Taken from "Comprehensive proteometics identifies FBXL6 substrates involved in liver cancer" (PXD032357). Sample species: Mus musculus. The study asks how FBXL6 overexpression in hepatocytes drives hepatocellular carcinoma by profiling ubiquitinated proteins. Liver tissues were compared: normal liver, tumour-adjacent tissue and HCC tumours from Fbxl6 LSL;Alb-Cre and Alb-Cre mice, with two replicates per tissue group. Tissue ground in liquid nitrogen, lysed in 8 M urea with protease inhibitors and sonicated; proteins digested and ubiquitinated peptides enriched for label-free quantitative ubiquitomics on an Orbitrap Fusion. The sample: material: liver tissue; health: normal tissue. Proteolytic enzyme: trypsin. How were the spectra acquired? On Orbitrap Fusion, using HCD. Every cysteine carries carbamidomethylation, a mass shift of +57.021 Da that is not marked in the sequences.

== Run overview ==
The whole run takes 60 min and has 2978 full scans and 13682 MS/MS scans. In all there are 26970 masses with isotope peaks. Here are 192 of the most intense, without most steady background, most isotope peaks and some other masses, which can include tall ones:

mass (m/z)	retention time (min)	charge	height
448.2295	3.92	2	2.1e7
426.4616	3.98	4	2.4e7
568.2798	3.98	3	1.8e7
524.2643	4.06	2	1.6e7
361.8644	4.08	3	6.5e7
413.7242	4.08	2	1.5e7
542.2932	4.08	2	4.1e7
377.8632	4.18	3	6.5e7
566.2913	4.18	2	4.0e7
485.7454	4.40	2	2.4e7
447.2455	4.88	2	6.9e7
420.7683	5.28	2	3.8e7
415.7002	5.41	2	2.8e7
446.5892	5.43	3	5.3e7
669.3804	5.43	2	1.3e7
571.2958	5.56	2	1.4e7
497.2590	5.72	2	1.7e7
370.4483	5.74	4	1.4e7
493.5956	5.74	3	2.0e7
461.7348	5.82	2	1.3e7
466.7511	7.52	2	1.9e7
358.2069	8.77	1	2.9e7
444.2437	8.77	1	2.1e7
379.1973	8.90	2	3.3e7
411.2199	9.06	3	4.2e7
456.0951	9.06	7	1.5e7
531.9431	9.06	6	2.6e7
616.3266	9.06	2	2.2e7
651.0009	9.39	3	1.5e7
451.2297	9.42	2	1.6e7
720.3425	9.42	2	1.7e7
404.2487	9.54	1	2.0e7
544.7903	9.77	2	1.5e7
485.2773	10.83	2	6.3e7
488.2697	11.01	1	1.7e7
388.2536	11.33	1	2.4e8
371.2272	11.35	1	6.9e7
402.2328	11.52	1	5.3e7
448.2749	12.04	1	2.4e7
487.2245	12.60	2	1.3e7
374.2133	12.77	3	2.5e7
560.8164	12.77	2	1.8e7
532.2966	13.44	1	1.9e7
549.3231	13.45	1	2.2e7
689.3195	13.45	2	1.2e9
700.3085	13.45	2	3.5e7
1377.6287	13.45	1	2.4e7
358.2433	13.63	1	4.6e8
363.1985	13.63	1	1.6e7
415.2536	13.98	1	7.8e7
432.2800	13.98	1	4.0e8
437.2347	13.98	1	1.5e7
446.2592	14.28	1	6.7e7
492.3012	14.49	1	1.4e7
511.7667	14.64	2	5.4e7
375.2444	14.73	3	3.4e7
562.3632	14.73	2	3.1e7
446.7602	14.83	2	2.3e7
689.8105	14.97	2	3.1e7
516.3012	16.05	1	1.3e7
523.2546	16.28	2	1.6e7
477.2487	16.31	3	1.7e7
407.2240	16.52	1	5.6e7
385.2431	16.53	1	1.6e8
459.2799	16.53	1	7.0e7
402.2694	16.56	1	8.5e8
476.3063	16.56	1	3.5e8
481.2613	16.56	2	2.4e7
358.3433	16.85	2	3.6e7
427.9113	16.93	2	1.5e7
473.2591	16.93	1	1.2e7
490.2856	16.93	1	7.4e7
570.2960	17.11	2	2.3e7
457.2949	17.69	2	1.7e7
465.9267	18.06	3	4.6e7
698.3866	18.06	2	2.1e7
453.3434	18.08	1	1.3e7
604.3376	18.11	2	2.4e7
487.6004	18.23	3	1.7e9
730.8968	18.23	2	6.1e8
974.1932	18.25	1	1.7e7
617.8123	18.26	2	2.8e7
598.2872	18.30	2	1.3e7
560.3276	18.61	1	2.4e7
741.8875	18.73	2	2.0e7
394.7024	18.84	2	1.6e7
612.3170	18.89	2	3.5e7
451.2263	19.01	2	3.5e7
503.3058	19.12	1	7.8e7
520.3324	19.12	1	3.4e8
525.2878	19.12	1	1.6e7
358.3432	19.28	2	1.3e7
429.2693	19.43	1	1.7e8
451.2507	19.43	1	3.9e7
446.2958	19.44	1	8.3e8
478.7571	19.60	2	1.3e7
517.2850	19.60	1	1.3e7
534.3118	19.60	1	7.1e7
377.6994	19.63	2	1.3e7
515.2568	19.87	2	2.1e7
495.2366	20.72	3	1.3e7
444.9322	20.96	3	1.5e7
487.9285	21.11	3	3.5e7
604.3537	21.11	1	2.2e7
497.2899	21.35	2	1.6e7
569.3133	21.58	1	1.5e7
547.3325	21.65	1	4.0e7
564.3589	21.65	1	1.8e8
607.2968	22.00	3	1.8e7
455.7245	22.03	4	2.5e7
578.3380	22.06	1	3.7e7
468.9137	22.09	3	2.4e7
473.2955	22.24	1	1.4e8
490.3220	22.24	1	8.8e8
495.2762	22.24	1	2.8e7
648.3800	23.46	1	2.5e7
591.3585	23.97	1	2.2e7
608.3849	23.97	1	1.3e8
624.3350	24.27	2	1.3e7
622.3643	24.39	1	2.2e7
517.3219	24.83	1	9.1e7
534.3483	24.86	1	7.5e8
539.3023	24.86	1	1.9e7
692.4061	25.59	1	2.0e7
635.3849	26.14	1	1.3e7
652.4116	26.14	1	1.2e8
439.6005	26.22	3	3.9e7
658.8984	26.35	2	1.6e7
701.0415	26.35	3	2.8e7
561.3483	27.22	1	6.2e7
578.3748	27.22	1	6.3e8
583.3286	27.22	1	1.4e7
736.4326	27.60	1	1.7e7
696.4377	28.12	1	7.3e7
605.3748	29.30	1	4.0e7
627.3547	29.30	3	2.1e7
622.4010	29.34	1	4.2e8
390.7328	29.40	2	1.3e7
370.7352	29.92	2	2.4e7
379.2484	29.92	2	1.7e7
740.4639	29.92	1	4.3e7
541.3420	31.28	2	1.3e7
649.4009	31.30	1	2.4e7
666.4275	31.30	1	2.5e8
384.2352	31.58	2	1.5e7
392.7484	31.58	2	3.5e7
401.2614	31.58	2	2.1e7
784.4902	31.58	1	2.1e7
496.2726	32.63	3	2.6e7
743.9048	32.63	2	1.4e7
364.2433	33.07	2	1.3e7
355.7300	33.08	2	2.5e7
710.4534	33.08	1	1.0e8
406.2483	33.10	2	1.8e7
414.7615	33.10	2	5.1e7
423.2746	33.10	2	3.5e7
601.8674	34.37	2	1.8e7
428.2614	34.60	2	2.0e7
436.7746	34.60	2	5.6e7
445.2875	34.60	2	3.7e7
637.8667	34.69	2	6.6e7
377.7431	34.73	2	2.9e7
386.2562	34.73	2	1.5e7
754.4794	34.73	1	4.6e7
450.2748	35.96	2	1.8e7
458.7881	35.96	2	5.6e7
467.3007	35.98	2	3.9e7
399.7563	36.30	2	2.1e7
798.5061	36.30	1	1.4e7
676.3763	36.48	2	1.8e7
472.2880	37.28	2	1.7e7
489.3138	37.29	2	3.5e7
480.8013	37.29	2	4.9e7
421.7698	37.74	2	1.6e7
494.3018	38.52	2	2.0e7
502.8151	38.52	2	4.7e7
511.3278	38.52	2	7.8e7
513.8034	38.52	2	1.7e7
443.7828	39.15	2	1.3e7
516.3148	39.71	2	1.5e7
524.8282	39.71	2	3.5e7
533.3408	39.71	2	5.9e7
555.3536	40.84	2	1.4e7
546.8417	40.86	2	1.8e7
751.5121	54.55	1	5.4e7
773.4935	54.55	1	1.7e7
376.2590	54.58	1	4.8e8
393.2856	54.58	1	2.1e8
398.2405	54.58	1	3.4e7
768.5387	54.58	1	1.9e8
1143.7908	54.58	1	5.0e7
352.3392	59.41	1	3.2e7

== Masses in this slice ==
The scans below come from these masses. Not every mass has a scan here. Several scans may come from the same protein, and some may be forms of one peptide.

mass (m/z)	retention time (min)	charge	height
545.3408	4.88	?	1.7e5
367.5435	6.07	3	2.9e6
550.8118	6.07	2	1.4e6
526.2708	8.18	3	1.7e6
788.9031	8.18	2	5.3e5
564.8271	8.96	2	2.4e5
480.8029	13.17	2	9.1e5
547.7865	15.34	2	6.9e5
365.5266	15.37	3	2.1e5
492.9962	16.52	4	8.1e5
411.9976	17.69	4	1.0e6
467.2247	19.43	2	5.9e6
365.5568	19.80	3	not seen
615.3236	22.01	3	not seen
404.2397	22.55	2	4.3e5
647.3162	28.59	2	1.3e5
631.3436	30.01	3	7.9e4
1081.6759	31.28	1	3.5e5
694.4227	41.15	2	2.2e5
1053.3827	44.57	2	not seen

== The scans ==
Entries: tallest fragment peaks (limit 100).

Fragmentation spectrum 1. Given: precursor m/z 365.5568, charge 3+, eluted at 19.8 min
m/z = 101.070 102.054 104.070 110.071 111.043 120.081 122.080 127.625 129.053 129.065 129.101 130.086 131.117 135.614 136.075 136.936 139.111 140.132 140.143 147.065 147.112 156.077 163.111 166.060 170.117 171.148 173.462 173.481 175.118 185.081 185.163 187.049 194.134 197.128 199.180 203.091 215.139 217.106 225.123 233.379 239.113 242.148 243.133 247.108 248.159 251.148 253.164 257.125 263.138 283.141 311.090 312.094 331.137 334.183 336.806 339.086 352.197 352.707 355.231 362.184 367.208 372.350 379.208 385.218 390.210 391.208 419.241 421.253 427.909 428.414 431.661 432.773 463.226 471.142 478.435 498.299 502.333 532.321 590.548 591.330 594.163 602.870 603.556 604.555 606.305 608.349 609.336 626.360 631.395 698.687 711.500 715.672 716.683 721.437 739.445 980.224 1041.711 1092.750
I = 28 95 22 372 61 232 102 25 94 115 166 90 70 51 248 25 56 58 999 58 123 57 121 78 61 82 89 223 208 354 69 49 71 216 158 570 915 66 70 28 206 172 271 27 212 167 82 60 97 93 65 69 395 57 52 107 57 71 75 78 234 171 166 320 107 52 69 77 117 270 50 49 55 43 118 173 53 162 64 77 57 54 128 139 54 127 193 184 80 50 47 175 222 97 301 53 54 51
Interpretation: LEILQIHTK - 99%
Peak assignments:
101.070 immonium Q
102.054 immonium E
110.071 immonium H
129.101 y1-H2O+
130.086 y1-NH3+
147.112 y1+
215.139 a2+
225.123 b2-H2O+
243.133 b2+
248.159 y2+
352.197 int(IHT)
355.231 int(ILQ)
367.208 y3-H2O+
379.208 int(QIH)
385.218 y3+
498.299 y4+
608.349 y5-H2O+
609.336 y5-NH3+
626.360 y5+
721.437 y6-H2O+
739.445 y6+

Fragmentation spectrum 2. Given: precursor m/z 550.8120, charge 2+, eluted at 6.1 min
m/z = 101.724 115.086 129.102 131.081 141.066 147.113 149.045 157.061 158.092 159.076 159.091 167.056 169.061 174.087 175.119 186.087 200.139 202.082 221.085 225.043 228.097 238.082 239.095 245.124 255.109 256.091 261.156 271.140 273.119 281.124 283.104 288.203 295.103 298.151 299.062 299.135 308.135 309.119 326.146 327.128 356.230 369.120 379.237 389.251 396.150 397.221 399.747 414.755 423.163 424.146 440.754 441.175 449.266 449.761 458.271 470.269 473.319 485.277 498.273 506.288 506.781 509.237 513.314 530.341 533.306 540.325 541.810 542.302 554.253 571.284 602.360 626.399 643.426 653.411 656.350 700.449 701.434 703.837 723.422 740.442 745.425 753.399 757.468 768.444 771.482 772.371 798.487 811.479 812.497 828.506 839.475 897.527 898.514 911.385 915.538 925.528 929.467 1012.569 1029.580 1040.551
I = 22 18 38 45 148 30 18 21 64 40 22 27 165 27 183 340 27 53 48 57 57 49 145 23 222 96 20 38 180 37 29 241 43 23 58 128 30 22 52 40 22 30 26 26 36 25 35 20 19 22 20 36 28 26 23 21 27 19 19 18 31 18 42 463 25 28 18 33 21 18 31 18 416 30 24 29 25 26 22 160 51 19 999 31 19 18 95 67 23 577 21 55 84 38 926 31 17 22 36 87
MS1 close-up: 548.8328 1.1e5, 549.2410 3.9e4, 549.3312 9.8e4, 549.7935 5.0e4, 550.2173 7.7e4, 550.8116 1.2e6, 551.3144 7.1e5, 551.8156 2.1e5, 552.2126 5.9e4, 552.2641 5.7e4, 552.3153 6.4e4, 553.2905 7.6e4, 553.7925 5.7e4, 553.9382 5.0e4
Interpretation: ANSANLK(gg)LR - 99%
Peak assignments:
131.081 int(SA-CO)
141.066 int(SA-H2O)
158.092 a2+
159.076 int(SA)
169.061 b2-NH3+
174.087 int(NS-CO)
175.119 y1+
186.087 b2+
202.082 int(NS)
245.124 a3+
255.109 b3-H2O+
256.091 b3-NH3+
273.119 b3+
288.203 y2+
326.146 b4-H2O+
327.128 b4-NH3+
356.230 int(LK(gg))
379.237 y5++
414.755 y6++
441.175 b5-NH3+
449.266 y7-H2O++
449.761 y7-NH3++
458.271 y7++
470.269 int(NLK(gg))
506.288 y8-H2O++
506.781 y8-NH3++
513.314 y3-NH3+
530.341 y3+
541.810 p-H2O++
542.302 p-NH3++
554.253 b6-NH3+
571.284 b6+
626.399 y4-NH3+
643.426 y4+
740.442 y5-NH3+
757.468 y5+
811.479 y6-NH3+
828.506 y6+
897.527 y7-H2O+
898.514 y7-NH3+
915.538 y7+
1029.580 y8+

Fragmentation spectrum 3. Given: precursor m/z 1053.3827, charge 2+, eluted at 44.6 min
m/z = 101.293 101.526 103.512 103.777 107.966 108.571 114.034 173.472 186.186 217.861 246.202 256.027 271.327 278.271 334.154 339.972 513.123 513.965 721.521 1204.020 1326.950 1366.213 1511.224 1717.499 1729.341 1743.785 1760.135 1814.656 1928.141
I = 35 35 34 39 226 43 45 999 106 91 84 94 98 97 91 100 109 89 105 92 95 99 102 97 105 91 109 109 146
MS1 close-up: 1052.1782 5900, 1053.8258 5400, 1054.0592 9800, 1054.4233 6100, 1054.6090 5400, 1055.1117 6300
Interpretation: unidentified

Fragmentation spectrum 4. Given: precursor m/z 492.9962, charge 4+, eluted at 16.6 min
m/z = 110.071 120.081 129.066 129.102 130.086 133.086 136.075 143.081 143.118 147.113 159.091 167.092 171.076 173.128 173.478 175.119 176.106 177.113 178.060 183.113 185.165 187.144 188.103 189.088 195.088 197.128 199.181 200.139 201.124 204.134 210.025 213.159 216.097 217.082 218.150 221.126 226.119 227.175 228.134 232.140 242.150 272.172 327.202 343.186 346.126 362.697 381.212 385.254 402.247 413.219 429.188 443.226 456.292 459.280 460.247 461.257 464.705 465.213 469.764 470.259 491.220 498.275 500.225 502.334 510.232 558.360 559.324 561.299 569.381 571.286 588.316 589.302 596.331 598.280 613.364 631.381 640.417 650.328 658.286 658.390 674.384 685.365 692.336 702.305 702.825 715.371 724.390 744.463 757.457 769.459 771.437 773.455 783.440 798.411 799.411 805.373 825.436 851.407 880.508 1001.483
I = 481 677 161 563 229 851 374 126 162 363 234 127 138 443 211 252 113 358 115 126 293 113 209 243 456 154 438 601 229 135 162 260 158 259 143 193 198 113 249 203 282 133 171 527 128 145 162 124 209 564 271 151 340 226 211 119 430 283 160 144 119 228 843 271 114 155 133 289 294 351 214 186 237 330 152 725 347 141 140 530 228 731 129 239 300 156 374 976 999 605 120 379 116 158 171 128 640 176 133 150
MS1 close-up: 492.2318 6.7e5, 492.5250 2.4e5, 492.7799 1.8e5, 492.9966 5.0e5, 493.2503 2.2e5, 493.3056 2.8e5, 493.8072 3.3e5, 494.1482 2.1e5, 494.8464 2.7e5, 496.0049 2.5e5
Interpretation: GHSFSFHGAALTAPQQGQK - 90%
Peak assignments:
110.071 immonium H
120.081 immonium F
129.102 y1-H2O+
130.086 y1-NH3+
147.113 y1+
167.092 a2+
195.088 b2+
343.186 y6++
429.188 b4+
443.226 y4-NH3+
460.247 y4+
464.705 b9++
491.220 b10-H2O++
500.225 b10++
571.286 y5-NH3+
588.316 y5+
598.280 b12-H2O++
685.365 y6+
Probable co-eluting peptide: NIVVVEGVR, charge 2, m/z 492.80; its peaks: y1+ 175.119, b2+ 228.134, b3+ 327.202, y5+ 559.324, y6+ 658.390, y7+ 757.457

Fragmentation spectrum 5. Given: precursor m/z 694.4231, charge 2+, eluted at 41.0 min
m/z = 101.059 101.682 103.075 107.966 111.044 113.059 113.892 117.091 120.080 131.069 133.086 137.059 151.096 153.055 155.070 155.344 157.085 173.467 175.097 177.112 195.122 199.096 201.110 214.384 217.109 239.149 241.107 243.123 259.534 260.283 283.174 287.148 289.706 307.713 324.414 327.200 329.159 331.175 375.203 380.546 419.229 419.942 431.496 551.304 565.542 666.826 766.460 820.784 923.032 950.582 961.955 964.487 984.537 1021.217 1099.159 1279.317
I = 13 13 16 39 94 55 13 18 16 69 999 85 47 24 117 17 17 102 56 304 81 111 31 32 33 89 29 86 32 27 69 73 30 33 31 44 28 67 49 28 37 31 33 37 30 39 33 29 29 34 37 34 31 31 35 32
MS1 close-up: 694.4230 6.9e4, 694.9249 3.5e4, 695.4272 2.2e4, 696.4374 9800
Interpretation: not identified

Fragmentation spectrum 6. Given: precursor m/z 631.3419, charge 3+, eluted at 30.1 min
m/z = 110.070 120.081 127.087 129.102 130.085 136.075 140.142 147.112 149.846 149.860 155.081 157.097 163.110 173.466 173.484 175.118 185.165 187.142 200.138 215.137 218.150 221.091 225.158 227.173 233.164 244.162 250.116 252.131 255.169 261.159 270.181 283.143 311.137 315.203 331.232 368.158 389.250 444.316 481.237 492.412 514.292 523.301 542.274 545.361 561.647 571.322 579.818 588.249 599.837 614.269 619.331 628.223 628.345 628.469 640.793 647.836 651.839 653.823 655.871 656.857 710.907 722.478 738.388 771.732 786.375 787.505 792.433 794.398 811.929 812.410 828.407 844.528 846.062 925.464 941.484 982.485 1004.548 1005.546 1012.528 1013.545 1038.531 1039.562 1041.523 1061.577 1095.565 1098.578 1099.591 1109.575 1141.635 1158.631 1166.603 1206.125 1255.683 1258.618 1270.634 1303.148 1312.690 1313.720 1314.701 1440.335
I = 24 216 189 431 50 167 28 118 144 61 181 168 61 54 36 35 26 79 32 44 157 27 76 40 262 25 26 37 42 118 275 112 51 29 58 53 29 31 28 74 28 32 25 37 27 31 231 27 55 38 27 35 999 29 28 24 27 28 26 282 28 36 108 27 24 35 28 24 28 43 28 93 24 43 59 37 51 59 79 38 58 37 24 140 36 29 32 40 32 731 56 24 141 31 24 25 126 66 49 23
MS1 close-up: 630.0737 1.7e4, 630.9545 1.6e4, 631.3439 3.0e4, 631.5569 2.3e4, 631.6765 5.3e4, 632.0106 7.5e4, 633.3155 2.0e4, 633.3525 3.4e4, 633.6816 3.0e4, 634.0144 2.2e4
Interpretation: GVLFYGPPGCGK(gg)TLLAK - 99%
Peak assignments:
120.081 immonium F
127.087 int(GP-CO)
129.102 a2+
130.085 y1-NH3+
136.075 immonium Y
147.112 y1+
155.081 int(GP)
157.097 b2+
187.142 int(TL-CO)
200.138 y2-H2O+
215.137 int(TL)
218.150 y2+
221.091 int(YG)
227.173 int(LL)
233.164 int(LF-CO)
261.159 int(LF)
270.181 b3+
283.143 int(FY-CO)
311.137 int(FY)
331.232 y3+
368.158 int(FYG)
444.316 y4+
545.361 y5+
579.818 y10++
614.269 int(PGCGK(gg))
619.331 b6-H2O+
628.345 y11++
656.857 y12++
738.388 y13++
787.505 y6+
811.929 y14++
844.528 y7+
1004.548 y8+
1005.546 y8+ iso1
1061.577 y9+
1158.631 y10+
1255.683 y11+
1312.690 y12+

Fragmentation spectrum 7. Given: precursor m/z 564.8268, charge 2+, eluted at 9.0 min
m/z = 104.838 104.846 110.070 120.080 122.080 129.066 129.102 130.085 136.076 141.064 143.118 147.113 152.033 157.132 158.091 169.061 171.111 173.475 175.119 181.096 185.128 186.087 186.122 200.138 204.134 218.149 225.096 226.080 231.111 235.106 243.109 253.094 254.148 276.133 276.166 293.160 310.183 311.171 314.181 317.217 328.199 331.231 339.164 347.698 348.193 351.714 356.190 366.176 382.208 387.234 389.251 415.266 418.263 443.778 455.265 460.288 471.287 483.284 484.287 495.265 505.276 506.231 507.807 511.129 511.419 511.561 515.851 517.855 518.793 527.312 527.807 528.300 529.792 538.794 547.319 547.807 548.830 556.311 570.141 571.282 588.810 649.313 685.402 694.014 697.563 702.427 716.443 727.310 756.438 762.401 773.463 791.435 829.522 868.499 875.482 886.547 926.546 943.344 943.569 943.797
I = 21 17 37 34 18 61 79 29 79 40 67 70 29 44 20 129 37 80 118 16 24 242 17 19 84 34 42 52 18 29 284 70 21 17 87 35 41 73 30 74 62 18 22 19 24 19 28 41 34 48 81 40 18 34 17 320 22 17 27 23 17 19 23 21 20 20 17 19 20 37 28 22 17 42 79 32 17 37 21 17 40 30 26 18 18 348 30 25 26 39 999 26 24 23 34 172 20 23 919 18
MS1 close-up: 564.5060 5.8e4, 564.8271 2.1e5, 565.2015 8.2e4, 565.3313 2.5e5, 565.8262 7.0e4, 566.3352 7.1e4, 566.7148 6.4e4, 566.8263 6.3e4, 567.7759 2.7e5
Interpretation: GQGIAK(gg)ALTR - 99%
Peak assignments:
143.118 int(GI-CO)
157.132 int(IA-CO)
158.091 a2+
169.061 b2-NH3+
171.111 int(GI)
175.119 y1+
185.128 int(IA)
186.087 b2+
225.096 b3-H2O+
226.080 b3-NH3+
243.109 b3+
276.166 y2+
314.181 int(AK(gg))
328.199 a4+
339.164 b4-NH3+
351.714 y5++
356.190 b4+
387.234 y6++
389.251 y3+
443.778 y7++
460.288 y4+
484.287 int(GIAK(gg))
527.312 y9-H2O++
527.807 y9-NH3++
556.311 p-NH3++
685.402 y5-NH3+
702.427 y5+
756.438 y6-NH3+
773.463 y6+
886.547 y7+
926.546 y8-NH3+
943.569 y8+

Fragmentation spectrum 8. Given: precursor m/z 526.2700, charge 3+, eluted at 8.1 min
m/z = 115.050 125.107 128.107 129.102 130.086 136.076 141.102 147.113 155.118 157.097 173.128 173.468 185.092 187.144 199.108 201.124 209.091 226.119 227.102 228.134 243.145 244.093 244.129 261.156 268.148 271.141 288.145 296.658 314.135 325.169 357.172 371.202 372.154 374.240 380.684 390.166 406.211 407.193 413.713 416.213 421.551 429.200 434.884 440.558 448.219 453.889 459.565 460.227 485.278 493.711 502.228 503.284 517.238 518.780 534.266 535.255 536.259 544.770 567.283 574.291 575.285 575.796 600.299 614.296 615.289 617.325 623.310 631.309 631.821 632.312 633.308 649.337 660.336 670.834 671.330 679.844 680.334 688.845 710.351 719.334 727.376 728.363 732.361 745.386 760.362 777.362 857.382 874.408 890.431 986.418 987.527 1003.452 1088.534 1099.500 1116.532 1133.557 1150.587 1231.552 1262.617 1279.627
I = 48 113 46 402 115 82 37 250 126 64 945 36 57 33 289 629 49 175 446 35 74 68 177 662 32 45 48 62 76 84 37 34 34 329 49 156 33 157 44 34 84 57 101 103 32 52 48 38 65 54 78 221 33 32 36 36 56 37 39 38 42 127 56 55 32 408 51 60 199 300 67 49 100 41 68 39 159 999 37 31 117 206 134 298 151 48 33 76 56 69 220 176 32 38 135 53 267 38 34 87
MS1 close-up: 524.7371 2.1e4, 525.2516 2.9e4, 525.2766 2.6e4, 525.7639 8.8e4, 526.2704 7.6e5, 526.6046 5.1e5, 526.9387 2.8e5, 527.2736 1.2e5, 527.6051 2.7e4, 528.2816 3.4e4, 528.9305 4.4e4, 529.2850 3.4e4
Interpretation: LSPEYK(gg)QNEINK - 99%
Peak assignments:
129.102 y1-H2O+
130.086 y1-NH3+
136.076 immonium Y
147.113 y1+
157.097 int(SP-CO)
173.128 a2+
185.092 int(SP)
199.108 int(PE-CO)
201.124 b2+
209.091 int(PE-H2O)
227.102 int(PE)
228.134 int(IN)
243.145 y2-H2O+
244.093 int(NE)
244.129 y2-NH3+
261.156 y2+
314.135 int(SPE)
371.202 int(K(gg)Q)
372.154 int(QNE)
374.240 y3+
390.166 int(PEY)
406.211 int(YK(gg))
459.565 y10+++
503.284 y4+
517.238 int(EYK(gg)-H2O)
534.266 int(YK(gg)Q)
535.255 int(EYK(gg))
567.283 y8-NH3++
575.796 y8++
600.299 y5-NH3+
617.325 y5+
631.309 y9-H2O++
679.844 y10-H2O++
680.334 y10-NH3++
688.845 y10++
727.376 y6-H2O+
728.363 y6-NH3+
732.361 y11++
745.386 y6+
760.362 int(PEYK(gg)Q)
874.408 int(PEYK(gg)QN)
987.527 y7+
1133.557 y8-NH3+
1150.587 y8+
1279.627 y9+

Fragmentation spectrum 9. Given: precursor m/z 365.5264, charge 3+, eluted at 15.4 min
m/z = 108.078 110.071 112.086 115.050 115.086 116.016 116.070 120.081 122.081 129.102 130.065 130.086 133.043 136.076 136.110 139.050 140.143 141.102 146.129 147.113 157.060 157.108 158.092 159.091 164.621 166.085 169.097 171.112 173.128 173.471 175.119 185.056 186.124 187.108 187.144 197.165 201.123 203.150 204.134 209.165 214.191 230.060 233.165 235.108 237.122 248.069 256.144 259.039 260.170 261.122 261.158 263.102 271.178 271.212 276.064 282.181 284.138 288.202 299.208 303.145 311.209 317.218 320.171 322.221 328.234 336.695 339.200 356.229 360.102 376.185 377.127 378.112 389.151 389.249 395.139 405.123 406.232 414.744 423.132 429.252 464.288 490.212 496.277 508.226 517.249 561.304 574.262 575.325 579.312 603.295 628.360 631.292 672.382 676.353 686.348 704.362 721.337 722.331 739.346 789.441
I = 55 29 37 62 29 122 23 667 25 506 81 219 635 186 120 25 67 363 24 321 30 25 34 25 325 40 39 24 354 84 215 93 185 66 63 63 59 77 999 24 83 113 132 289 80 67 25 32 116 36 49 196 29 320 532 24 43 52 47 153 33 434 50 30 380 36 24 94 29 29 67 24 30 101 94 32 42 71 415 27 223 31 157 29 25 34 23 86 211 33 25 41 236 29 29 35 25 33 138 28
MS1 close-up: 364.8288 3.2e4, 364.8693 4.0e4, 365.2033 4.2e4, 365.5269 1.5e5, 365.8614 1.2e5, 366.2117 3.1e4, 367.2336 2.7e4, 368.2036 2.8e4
Interpretation: K(gg)ICDFLGK - 99%
Peak assignments:
120.081 immonium F
129.102 y1-H2O+
130.086 y1-NH3+
133.043 immonium C(cam)
147.113 y1+
186.124 y2-H2O+
187.108 y2-NH3+
204.134 y2+
299.208 y3-H2O+
317.218 y3+
328.234 a2+
339.200 b2-NH3+
356.229 b2+
376.185 int(DFL)
389.151 int(ICD)
423.132 int(CDF)
464.288 y4+
561.304 y5-H2O+
579.312 y5+
603.295 a4+
631.292 b4+
721.337 y6-H2O+
739.346 y6+

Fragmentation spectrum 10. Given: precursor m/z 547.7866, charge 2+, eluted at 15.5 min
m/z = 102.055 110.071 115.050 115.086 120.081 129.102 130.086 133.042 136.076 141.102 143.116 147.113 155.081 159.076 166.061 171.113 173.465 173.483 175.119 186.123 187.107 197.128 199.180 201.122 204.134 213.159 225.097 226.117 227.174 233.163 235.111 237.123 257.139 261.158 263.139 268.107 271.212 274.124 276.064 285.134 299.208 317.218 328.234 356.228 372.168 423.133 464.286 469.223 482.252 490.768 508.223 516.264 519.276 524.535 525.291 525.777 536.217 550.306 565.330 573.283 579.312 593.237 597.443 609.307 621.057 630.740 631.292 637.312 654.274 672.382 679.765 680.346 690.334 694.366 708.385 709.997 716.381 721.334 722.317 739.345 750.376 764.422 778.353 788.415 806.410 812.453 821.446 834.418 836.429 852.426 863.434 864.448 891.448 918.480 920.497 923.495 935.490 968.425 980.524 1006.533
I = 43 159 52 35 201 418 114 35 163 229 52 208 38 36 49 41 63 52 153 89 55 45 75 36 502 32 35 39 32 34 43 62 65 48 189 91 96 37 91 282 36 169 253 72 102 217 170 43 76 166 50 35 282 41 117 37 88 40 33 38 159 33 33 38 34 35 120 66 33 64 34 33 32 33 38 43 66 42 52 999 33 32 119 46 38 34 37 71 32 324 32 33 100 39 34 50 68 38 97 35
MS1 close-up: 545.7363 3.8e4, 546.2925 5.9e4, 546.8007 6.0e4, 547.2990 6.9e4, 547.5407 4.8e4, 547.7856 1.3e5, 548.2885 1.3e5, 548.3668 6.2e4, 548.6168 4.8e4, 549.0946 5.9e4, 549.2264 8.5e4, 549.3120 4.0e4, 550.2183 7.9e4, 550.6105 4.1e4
The same neutral mass as scan 9, in a different charge state and at about the same time. Shared peaks include scan 9's b2+, y1+, y2+, y3+, y4+, y5+ and y6+.
Interpretation: K(gg)ICDFLGK - 99%
Peak assignments:
120.081 immonium F
129.102 y1-H2O+
130.086 y1-NH3+
133.042 immonium C(cam)
147.113 y1+
186.123 y2-H2O+
187.107 y2-NH3+
204.134 y2+
299.208 y3-H2O+
317.218 y3+
328.234 a2+
356.228 b2+
423.133 int(CDF)
464.286 y4+
516.264 b3+
536.217 int(ICDF)
579.312 y5+
721.334 y6-H2O+
722.317 y6-NH3+
739.345 y6+
778.353 b5+
834.418 y7-H2O+
852.426 y7+

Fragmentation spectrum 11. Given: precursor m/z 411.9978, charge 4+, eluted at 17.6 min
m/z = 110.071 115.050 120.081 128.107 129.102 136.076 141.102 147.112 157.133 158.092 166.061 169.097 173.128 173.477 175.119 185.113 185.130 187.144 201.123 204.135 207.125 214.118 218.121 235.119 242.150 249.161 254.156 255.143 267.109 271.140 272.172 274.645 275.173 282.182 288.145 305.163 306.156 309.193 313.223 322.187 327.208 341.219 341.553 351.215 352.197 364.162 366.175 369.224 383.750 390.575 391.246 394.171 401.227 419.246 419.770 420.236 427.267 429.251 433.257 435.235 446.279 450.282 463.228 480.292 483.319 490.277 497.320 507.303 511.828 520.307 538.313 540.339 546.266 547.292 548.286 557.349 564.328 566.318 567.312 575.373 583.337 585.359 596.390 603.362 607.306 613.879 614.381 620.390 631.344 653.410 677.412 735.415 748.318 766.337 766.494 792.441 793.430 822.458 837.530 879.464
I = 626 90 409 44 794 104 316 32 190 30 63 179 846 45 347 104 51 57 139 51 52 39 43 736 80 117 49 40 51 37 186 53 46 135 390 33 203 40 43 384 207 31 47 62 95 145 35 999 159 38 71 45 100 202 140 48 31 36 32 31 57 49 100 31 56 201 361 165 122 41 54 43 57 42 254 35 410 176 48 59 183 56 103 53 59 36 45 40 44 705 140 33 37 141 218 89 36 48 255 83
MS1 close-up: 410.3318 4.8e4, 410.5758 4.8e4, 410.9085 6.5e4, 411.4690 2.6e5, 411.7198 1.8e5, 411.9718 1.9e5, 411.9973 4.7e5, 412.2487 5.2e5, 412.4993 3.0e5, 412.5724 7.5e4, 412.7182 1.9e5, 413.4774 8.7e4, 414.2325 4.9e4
Interpretation: HPALFK(gg)AIGVKPPR - 99%
Peak assignments:
110.071 immonium H
120.081 immonium F
141.102 int(PA-CO)
157.133 int(AL-CO)
158.092 y1-NH3+
169.097 int(PA)
175.119 y1+
185.113 y3++
185.130 int(AL)
207.125 a2+
235.119 b2+
242.150 int(AIG)
249.161 y4++
255.143 y2-NH3+
272.172 y2+
282.182 int(PAL)
288.145 b3-H2O+
306.156 b3+
327.208 y6++
341.219 int(AIGV)
351.215 y3-H2O+
352.197 y3-NH3+
369.224 y3+
383.750 y7++
401.227 b4-H2O+
427.267 int(K(gg)AI)
429.251 int(PALF)
480.292 y4-NH3+
497.320 y4+
540.339 y9++
596.390 y5+
653.410 y6+
766.494 y7+
837.530 y8+

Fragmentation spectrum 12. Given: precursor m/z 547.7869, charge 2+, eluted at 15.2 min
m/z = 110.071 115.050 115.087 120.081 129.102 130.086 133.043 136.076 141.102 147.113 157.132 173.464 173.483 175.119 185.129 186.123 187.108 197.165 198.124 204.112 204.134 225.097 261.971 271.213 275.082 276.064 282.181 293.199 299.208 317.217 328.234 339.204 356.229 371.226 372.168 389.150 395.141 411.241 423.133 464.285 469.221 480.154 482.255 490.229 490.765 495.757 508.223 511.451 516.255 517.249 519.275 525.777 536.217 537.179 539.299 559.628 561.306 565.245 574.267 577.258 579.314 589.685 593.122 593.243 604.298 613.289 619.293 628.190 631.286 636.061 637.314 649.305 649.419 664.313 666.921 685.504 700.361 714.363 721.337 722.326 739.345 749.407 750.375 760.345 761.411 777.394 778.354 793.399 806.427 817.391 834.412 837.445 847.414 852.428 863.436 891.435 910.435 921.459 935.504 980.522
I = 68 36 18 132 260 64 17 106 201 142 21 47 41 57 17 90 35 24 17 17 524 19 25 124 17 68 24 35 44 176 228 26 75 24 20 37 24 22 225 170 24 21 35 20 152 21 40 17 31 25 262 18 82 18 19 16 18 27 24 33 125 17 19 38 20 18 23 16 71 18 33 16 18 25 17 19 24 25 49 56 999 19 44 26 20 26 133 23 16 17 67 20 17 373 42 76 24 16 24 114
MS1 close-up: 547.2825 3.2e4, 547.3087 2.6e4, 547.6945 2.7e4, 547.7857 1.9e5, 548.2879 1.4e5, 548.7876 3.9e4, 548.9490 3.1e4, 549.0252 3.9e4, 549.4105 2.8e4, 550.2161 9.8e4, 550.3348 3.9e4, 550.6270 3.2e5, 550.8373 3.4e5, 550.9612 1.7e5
Same precursor as scan 10 and at about the same time. Shared peaks include scan 10's b5+, y1+, y2+, y3+, y4+, y5+, y6+ and y7+.
Interpretation: K(gg)ICDFLGK - 99%
Peak assignments:
120.081 immonium F
129.102 y1-H2O+
130.086 y1-NH3+
133.043 immonium C(cam)
147.113 y1+
186.123 y2-H2O+
187.108 y2-NH3+
204.134 y2+
276.064 int(CD)
299.208 y3-H2O+
317.217 y3+
328.234 a2+
339.204 b2-NH3+
356.229 b2+
389.150 int(ICD)
423.133 int(CDF)
464.285 y4+
516.255 b3+
536.217 int(ICDF)
561.306 y5-H2O+
579.314 y5+
631.286 b4+
721.337 y6-H2O+
739.345 y6+
760.345 b5-H2O+
778.354 b5+
834.412 y7-H2O+
852.428 y7+
891.435 b6+

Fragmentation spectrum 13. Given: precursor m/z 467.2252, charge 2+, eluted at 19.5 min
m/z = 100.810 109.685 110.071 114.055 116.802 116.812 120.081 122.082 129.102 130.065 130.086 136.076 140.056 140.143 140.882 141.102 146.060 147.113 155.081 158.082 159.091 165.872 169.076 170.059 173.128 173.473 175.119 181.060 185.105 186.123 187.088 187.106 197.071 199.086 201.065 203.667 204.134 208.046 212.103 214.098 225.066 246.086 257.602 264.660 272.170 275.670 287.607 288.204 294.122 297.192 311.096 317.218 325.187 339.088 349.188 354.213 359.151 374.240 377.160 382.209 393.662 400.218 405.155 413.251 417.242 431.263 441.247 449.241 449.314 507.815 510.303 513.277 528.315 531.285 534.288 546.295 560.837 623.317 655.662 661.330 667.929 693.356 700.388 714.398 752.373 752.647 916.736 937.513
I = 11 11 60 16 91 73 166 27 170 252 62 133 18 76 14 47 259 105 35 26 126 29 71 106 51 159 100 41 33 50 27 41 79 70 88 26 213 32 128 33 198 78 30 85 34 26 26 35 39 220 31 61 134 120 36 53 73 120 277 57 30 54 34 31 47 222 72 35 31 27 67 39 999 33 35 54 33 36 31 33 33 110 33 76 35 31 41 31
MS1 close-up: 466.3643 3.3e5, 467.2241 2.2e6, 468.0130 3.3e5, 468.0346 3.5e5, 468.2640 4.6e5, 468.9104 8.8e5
Interpretation: unidentified

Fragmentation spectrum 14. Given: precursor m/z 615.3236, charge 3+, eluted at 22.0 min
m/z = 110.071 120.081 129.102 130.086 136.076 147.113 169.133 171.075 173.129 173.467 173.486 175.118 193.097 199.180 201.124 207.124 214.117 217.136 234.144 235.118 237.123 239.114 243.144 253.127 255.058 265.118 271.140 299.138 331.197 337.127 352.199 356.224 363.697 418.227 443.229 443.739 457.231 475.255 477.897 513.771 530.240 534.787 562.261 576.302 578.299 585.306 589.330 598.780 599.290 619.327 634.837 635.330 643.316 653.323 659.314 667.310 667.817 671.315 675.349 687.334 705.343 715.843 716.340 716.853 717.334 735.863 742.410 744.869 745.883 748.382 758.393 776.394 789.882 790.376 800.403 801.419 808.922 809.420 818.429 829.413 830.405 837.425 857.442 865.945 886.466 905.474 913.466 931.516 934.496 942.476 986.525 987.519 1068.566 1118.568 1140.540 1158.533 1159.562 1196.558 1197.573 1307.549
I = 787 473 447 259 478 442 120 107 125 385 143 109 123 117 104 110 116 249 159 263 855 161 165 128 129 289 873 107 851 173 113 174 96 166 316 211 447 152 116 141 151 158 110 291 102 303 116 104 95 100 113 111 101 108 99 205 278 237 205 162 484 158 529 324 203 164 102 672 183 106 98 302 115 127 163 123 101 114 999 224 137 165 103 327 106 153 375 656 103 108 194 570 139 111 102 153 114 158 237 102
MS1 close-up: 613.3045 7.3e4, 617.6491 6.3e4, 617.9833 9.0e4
Interpretation: IK(gg)GFDTHLLETGSPSK - 99%
Peak assignments:
110.071 immonium H
120.081 immonium F
129.102 y1-H2O+
130.086 y1-NH3+
147.113 y1+
234.144 y2+
239.114 int(TH)
331.197 y3+
352.199 int(THL)
356.224 b2+
418.227 y4+
457.231 b7++
475.255 y5+
513.771 b8++
534.787 y10++
562.261 int(K(gg)GFD)
576.302 y6+
585.306 y11++
634.837 b10++
675.349 b5+
687.334 y7-H2O+
705.343 y7+
735.863 y14-H2O++
744.869 y14++
748.382 b13-H2O++
758.393 b6-H2O+
776.394 b6+
800.403 y8-H2O+
818.429 y8+
857.442 y15-NH3++
865.945 y15++
913.466 b7+
931.516 y9+
1068.566 y10+

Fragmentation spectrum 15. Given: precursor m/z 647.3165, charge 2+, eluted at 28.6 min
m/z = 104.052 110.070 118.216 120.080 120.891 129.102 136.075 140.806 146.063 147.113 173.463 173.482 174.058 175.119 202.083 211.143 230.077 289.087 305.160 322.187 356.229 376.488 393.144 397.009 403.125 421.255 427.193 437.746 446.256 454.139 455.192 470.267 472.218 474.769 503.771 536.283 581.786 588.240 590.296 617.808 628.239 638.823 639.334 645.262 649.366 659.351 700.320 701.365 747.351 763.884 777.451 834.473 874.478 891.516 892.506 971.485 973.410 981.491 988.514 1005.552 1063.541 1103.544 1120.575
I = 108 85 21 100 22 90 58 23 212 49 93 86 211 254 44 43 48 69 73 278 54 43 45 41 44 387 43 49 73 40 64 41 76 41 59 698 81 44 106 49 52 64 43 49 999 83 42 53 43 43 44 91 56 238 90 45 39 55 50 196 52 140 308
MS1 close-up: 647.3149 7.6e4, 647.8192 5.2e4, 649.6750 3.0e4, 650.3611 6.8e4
Interpretation: (ac)-MDNK(gg)LDVFR - 99%
Peak assignments:
104.052 immonium M
120.080 immonium F
146.063 a1+
174.058 b1+
175.119 y1+
202.083 int(DN-CO)
230.077 int(DN)
289.087 b2+
305.160 y2-NH3+
322.187 y2+
356.229 int(K(gg)L)
403.125 b3+
421.255 y3+
437.746 y6-NH3++
446.256 y6++
472.218 int(DNK(gg))
536.283 y4+
628.239 b4-NH3+
645.262 b4+
649.366 y5+
874.478 y6-NH3+
988.514 y7-NH3+
1005.552 y7+
1103.544 y8-NH3+
1120.575 y8+

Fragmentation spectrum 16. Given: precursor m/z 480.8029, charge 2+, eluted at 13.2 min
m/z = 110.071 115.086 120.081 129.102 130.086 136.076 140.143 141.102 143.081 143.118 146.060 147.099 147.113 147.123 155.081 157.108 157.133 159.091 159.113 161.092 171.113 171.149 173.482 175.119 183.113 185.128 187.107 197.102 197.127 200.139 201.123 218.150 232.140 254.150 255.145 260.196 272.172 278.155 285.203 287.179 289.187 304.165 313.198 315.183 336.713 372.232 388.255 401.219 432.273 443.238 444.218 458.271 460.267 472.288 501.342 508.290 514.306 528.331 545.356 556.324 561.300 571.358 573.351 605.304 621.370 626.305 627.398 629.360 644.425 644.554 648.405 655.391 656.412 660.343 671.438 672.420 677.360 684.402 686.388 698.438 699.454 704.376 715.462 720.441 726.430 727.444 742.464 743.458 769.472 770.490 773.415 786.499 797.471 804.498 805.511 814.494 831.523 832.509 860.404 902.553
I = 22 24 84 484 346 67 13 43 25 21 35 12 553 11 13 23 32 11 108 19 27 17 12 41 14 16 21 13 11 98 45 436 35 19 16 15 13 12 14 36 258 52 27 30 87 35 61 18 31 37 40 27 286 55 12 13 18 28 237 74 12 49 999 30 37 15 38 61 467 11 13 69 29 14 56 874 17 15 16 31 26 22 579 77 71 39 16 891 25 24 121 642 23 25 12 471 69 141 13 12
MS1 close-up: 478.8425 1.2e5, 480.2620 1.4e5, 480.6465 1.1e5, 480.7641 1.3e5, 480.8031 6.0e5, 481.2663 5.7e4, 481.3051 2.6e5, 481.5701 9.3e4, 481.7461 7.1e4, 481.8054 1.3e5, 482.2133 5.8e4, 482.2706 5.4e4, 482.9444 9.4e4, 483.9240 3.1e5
Interpretation: RGVFIVAAK - 99%
Peak assignments:
115.086 int(AA-CO)
120.081 immonium F
129.102 y1-H2O+
130.086 y1-NH3+
143.081 int(AA)
143.118 int(VA-CO)
147.113 y1+
171.113 int(VA)
197.102 b2-NH3+
200.139 y2-H2O+
201.123 y2-NH3+
218.150 y2+
285.203 a3+
287.179 b5++
289.187 y3+
304.165 int(GVF)
313.198 b3+
336.713 b6++
372.232 b7++
388.255 y4+
432.273 a4+
443.238 b4-NH3+
460.267 b4+
472.288 p-NH3++
501.342 y5+
545.356 a5+
556.324 b5-NH3+
573.351 b5+
644.425 a6+
648.405 y6+
655.391 b6-NH3+
672.420 b6+
715.462 a7+
726.430 b7-NH3+
743.458 b7+
786.499 a8+
797.471 b8-NH3+
804.498 y8+
814.494 b8+

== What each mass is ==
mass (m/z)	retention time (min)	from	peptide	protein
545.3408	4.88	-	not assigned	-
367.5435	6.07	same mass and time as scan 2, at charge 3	ANSANLK(gg)LR	Gpi
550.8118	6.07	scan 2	ANSANLK(gg)LR	Gpi
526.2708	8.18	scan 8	LSPEYK(gg)QNEINK	Gjb1
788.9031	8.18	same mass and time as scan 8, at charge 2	LSPEYK(gg)QNEINK	Gjb1
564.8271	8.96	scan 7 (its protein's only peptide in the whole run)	GQGIAK(gg)ALTR	Nat8b-ps (or a close relative) (rests on one peptide)
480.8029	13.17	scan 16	RGVFIVAAK	Acaa2
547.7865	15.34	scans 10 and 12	K(gg)ICDFLGK	Sult2a1 (or a close relative)
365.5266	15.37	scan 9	K(gg)ICDFLGK	Sult2a1 (or a close relative)
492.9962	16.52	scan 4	GHSFSFHGAALTAPQQGQK	H6pd
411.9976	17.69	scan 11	HPALFK(gg)AIGVKPPR	Vcp
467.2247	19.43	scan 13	not assigned	-
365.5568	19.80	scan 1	LEILQIHTK	Vcp
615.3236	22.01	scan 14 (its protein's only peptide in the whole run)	IK(gg)GFDTHLLETGSPSK	Prlr (rests on one peptide)
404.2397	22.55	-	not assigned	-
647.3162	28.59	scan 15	(ac)-MDNK(gg)LDVFR	Sult1d1
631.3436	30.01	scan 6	GVLFYGPPGCGK(gg)TLLAK	Vcp
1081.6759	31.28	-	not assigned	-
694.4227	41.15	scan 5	not assigned	-
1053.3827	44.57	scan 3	not assigned	-

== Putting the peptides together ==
- Scans 1, 6 and 11: 3 peptides of Transitional endoplasmic reticulum ATPase (Vcp, Q01853). These scans cover residues 226-239, 378-386 and 513-529 of its 806 residues.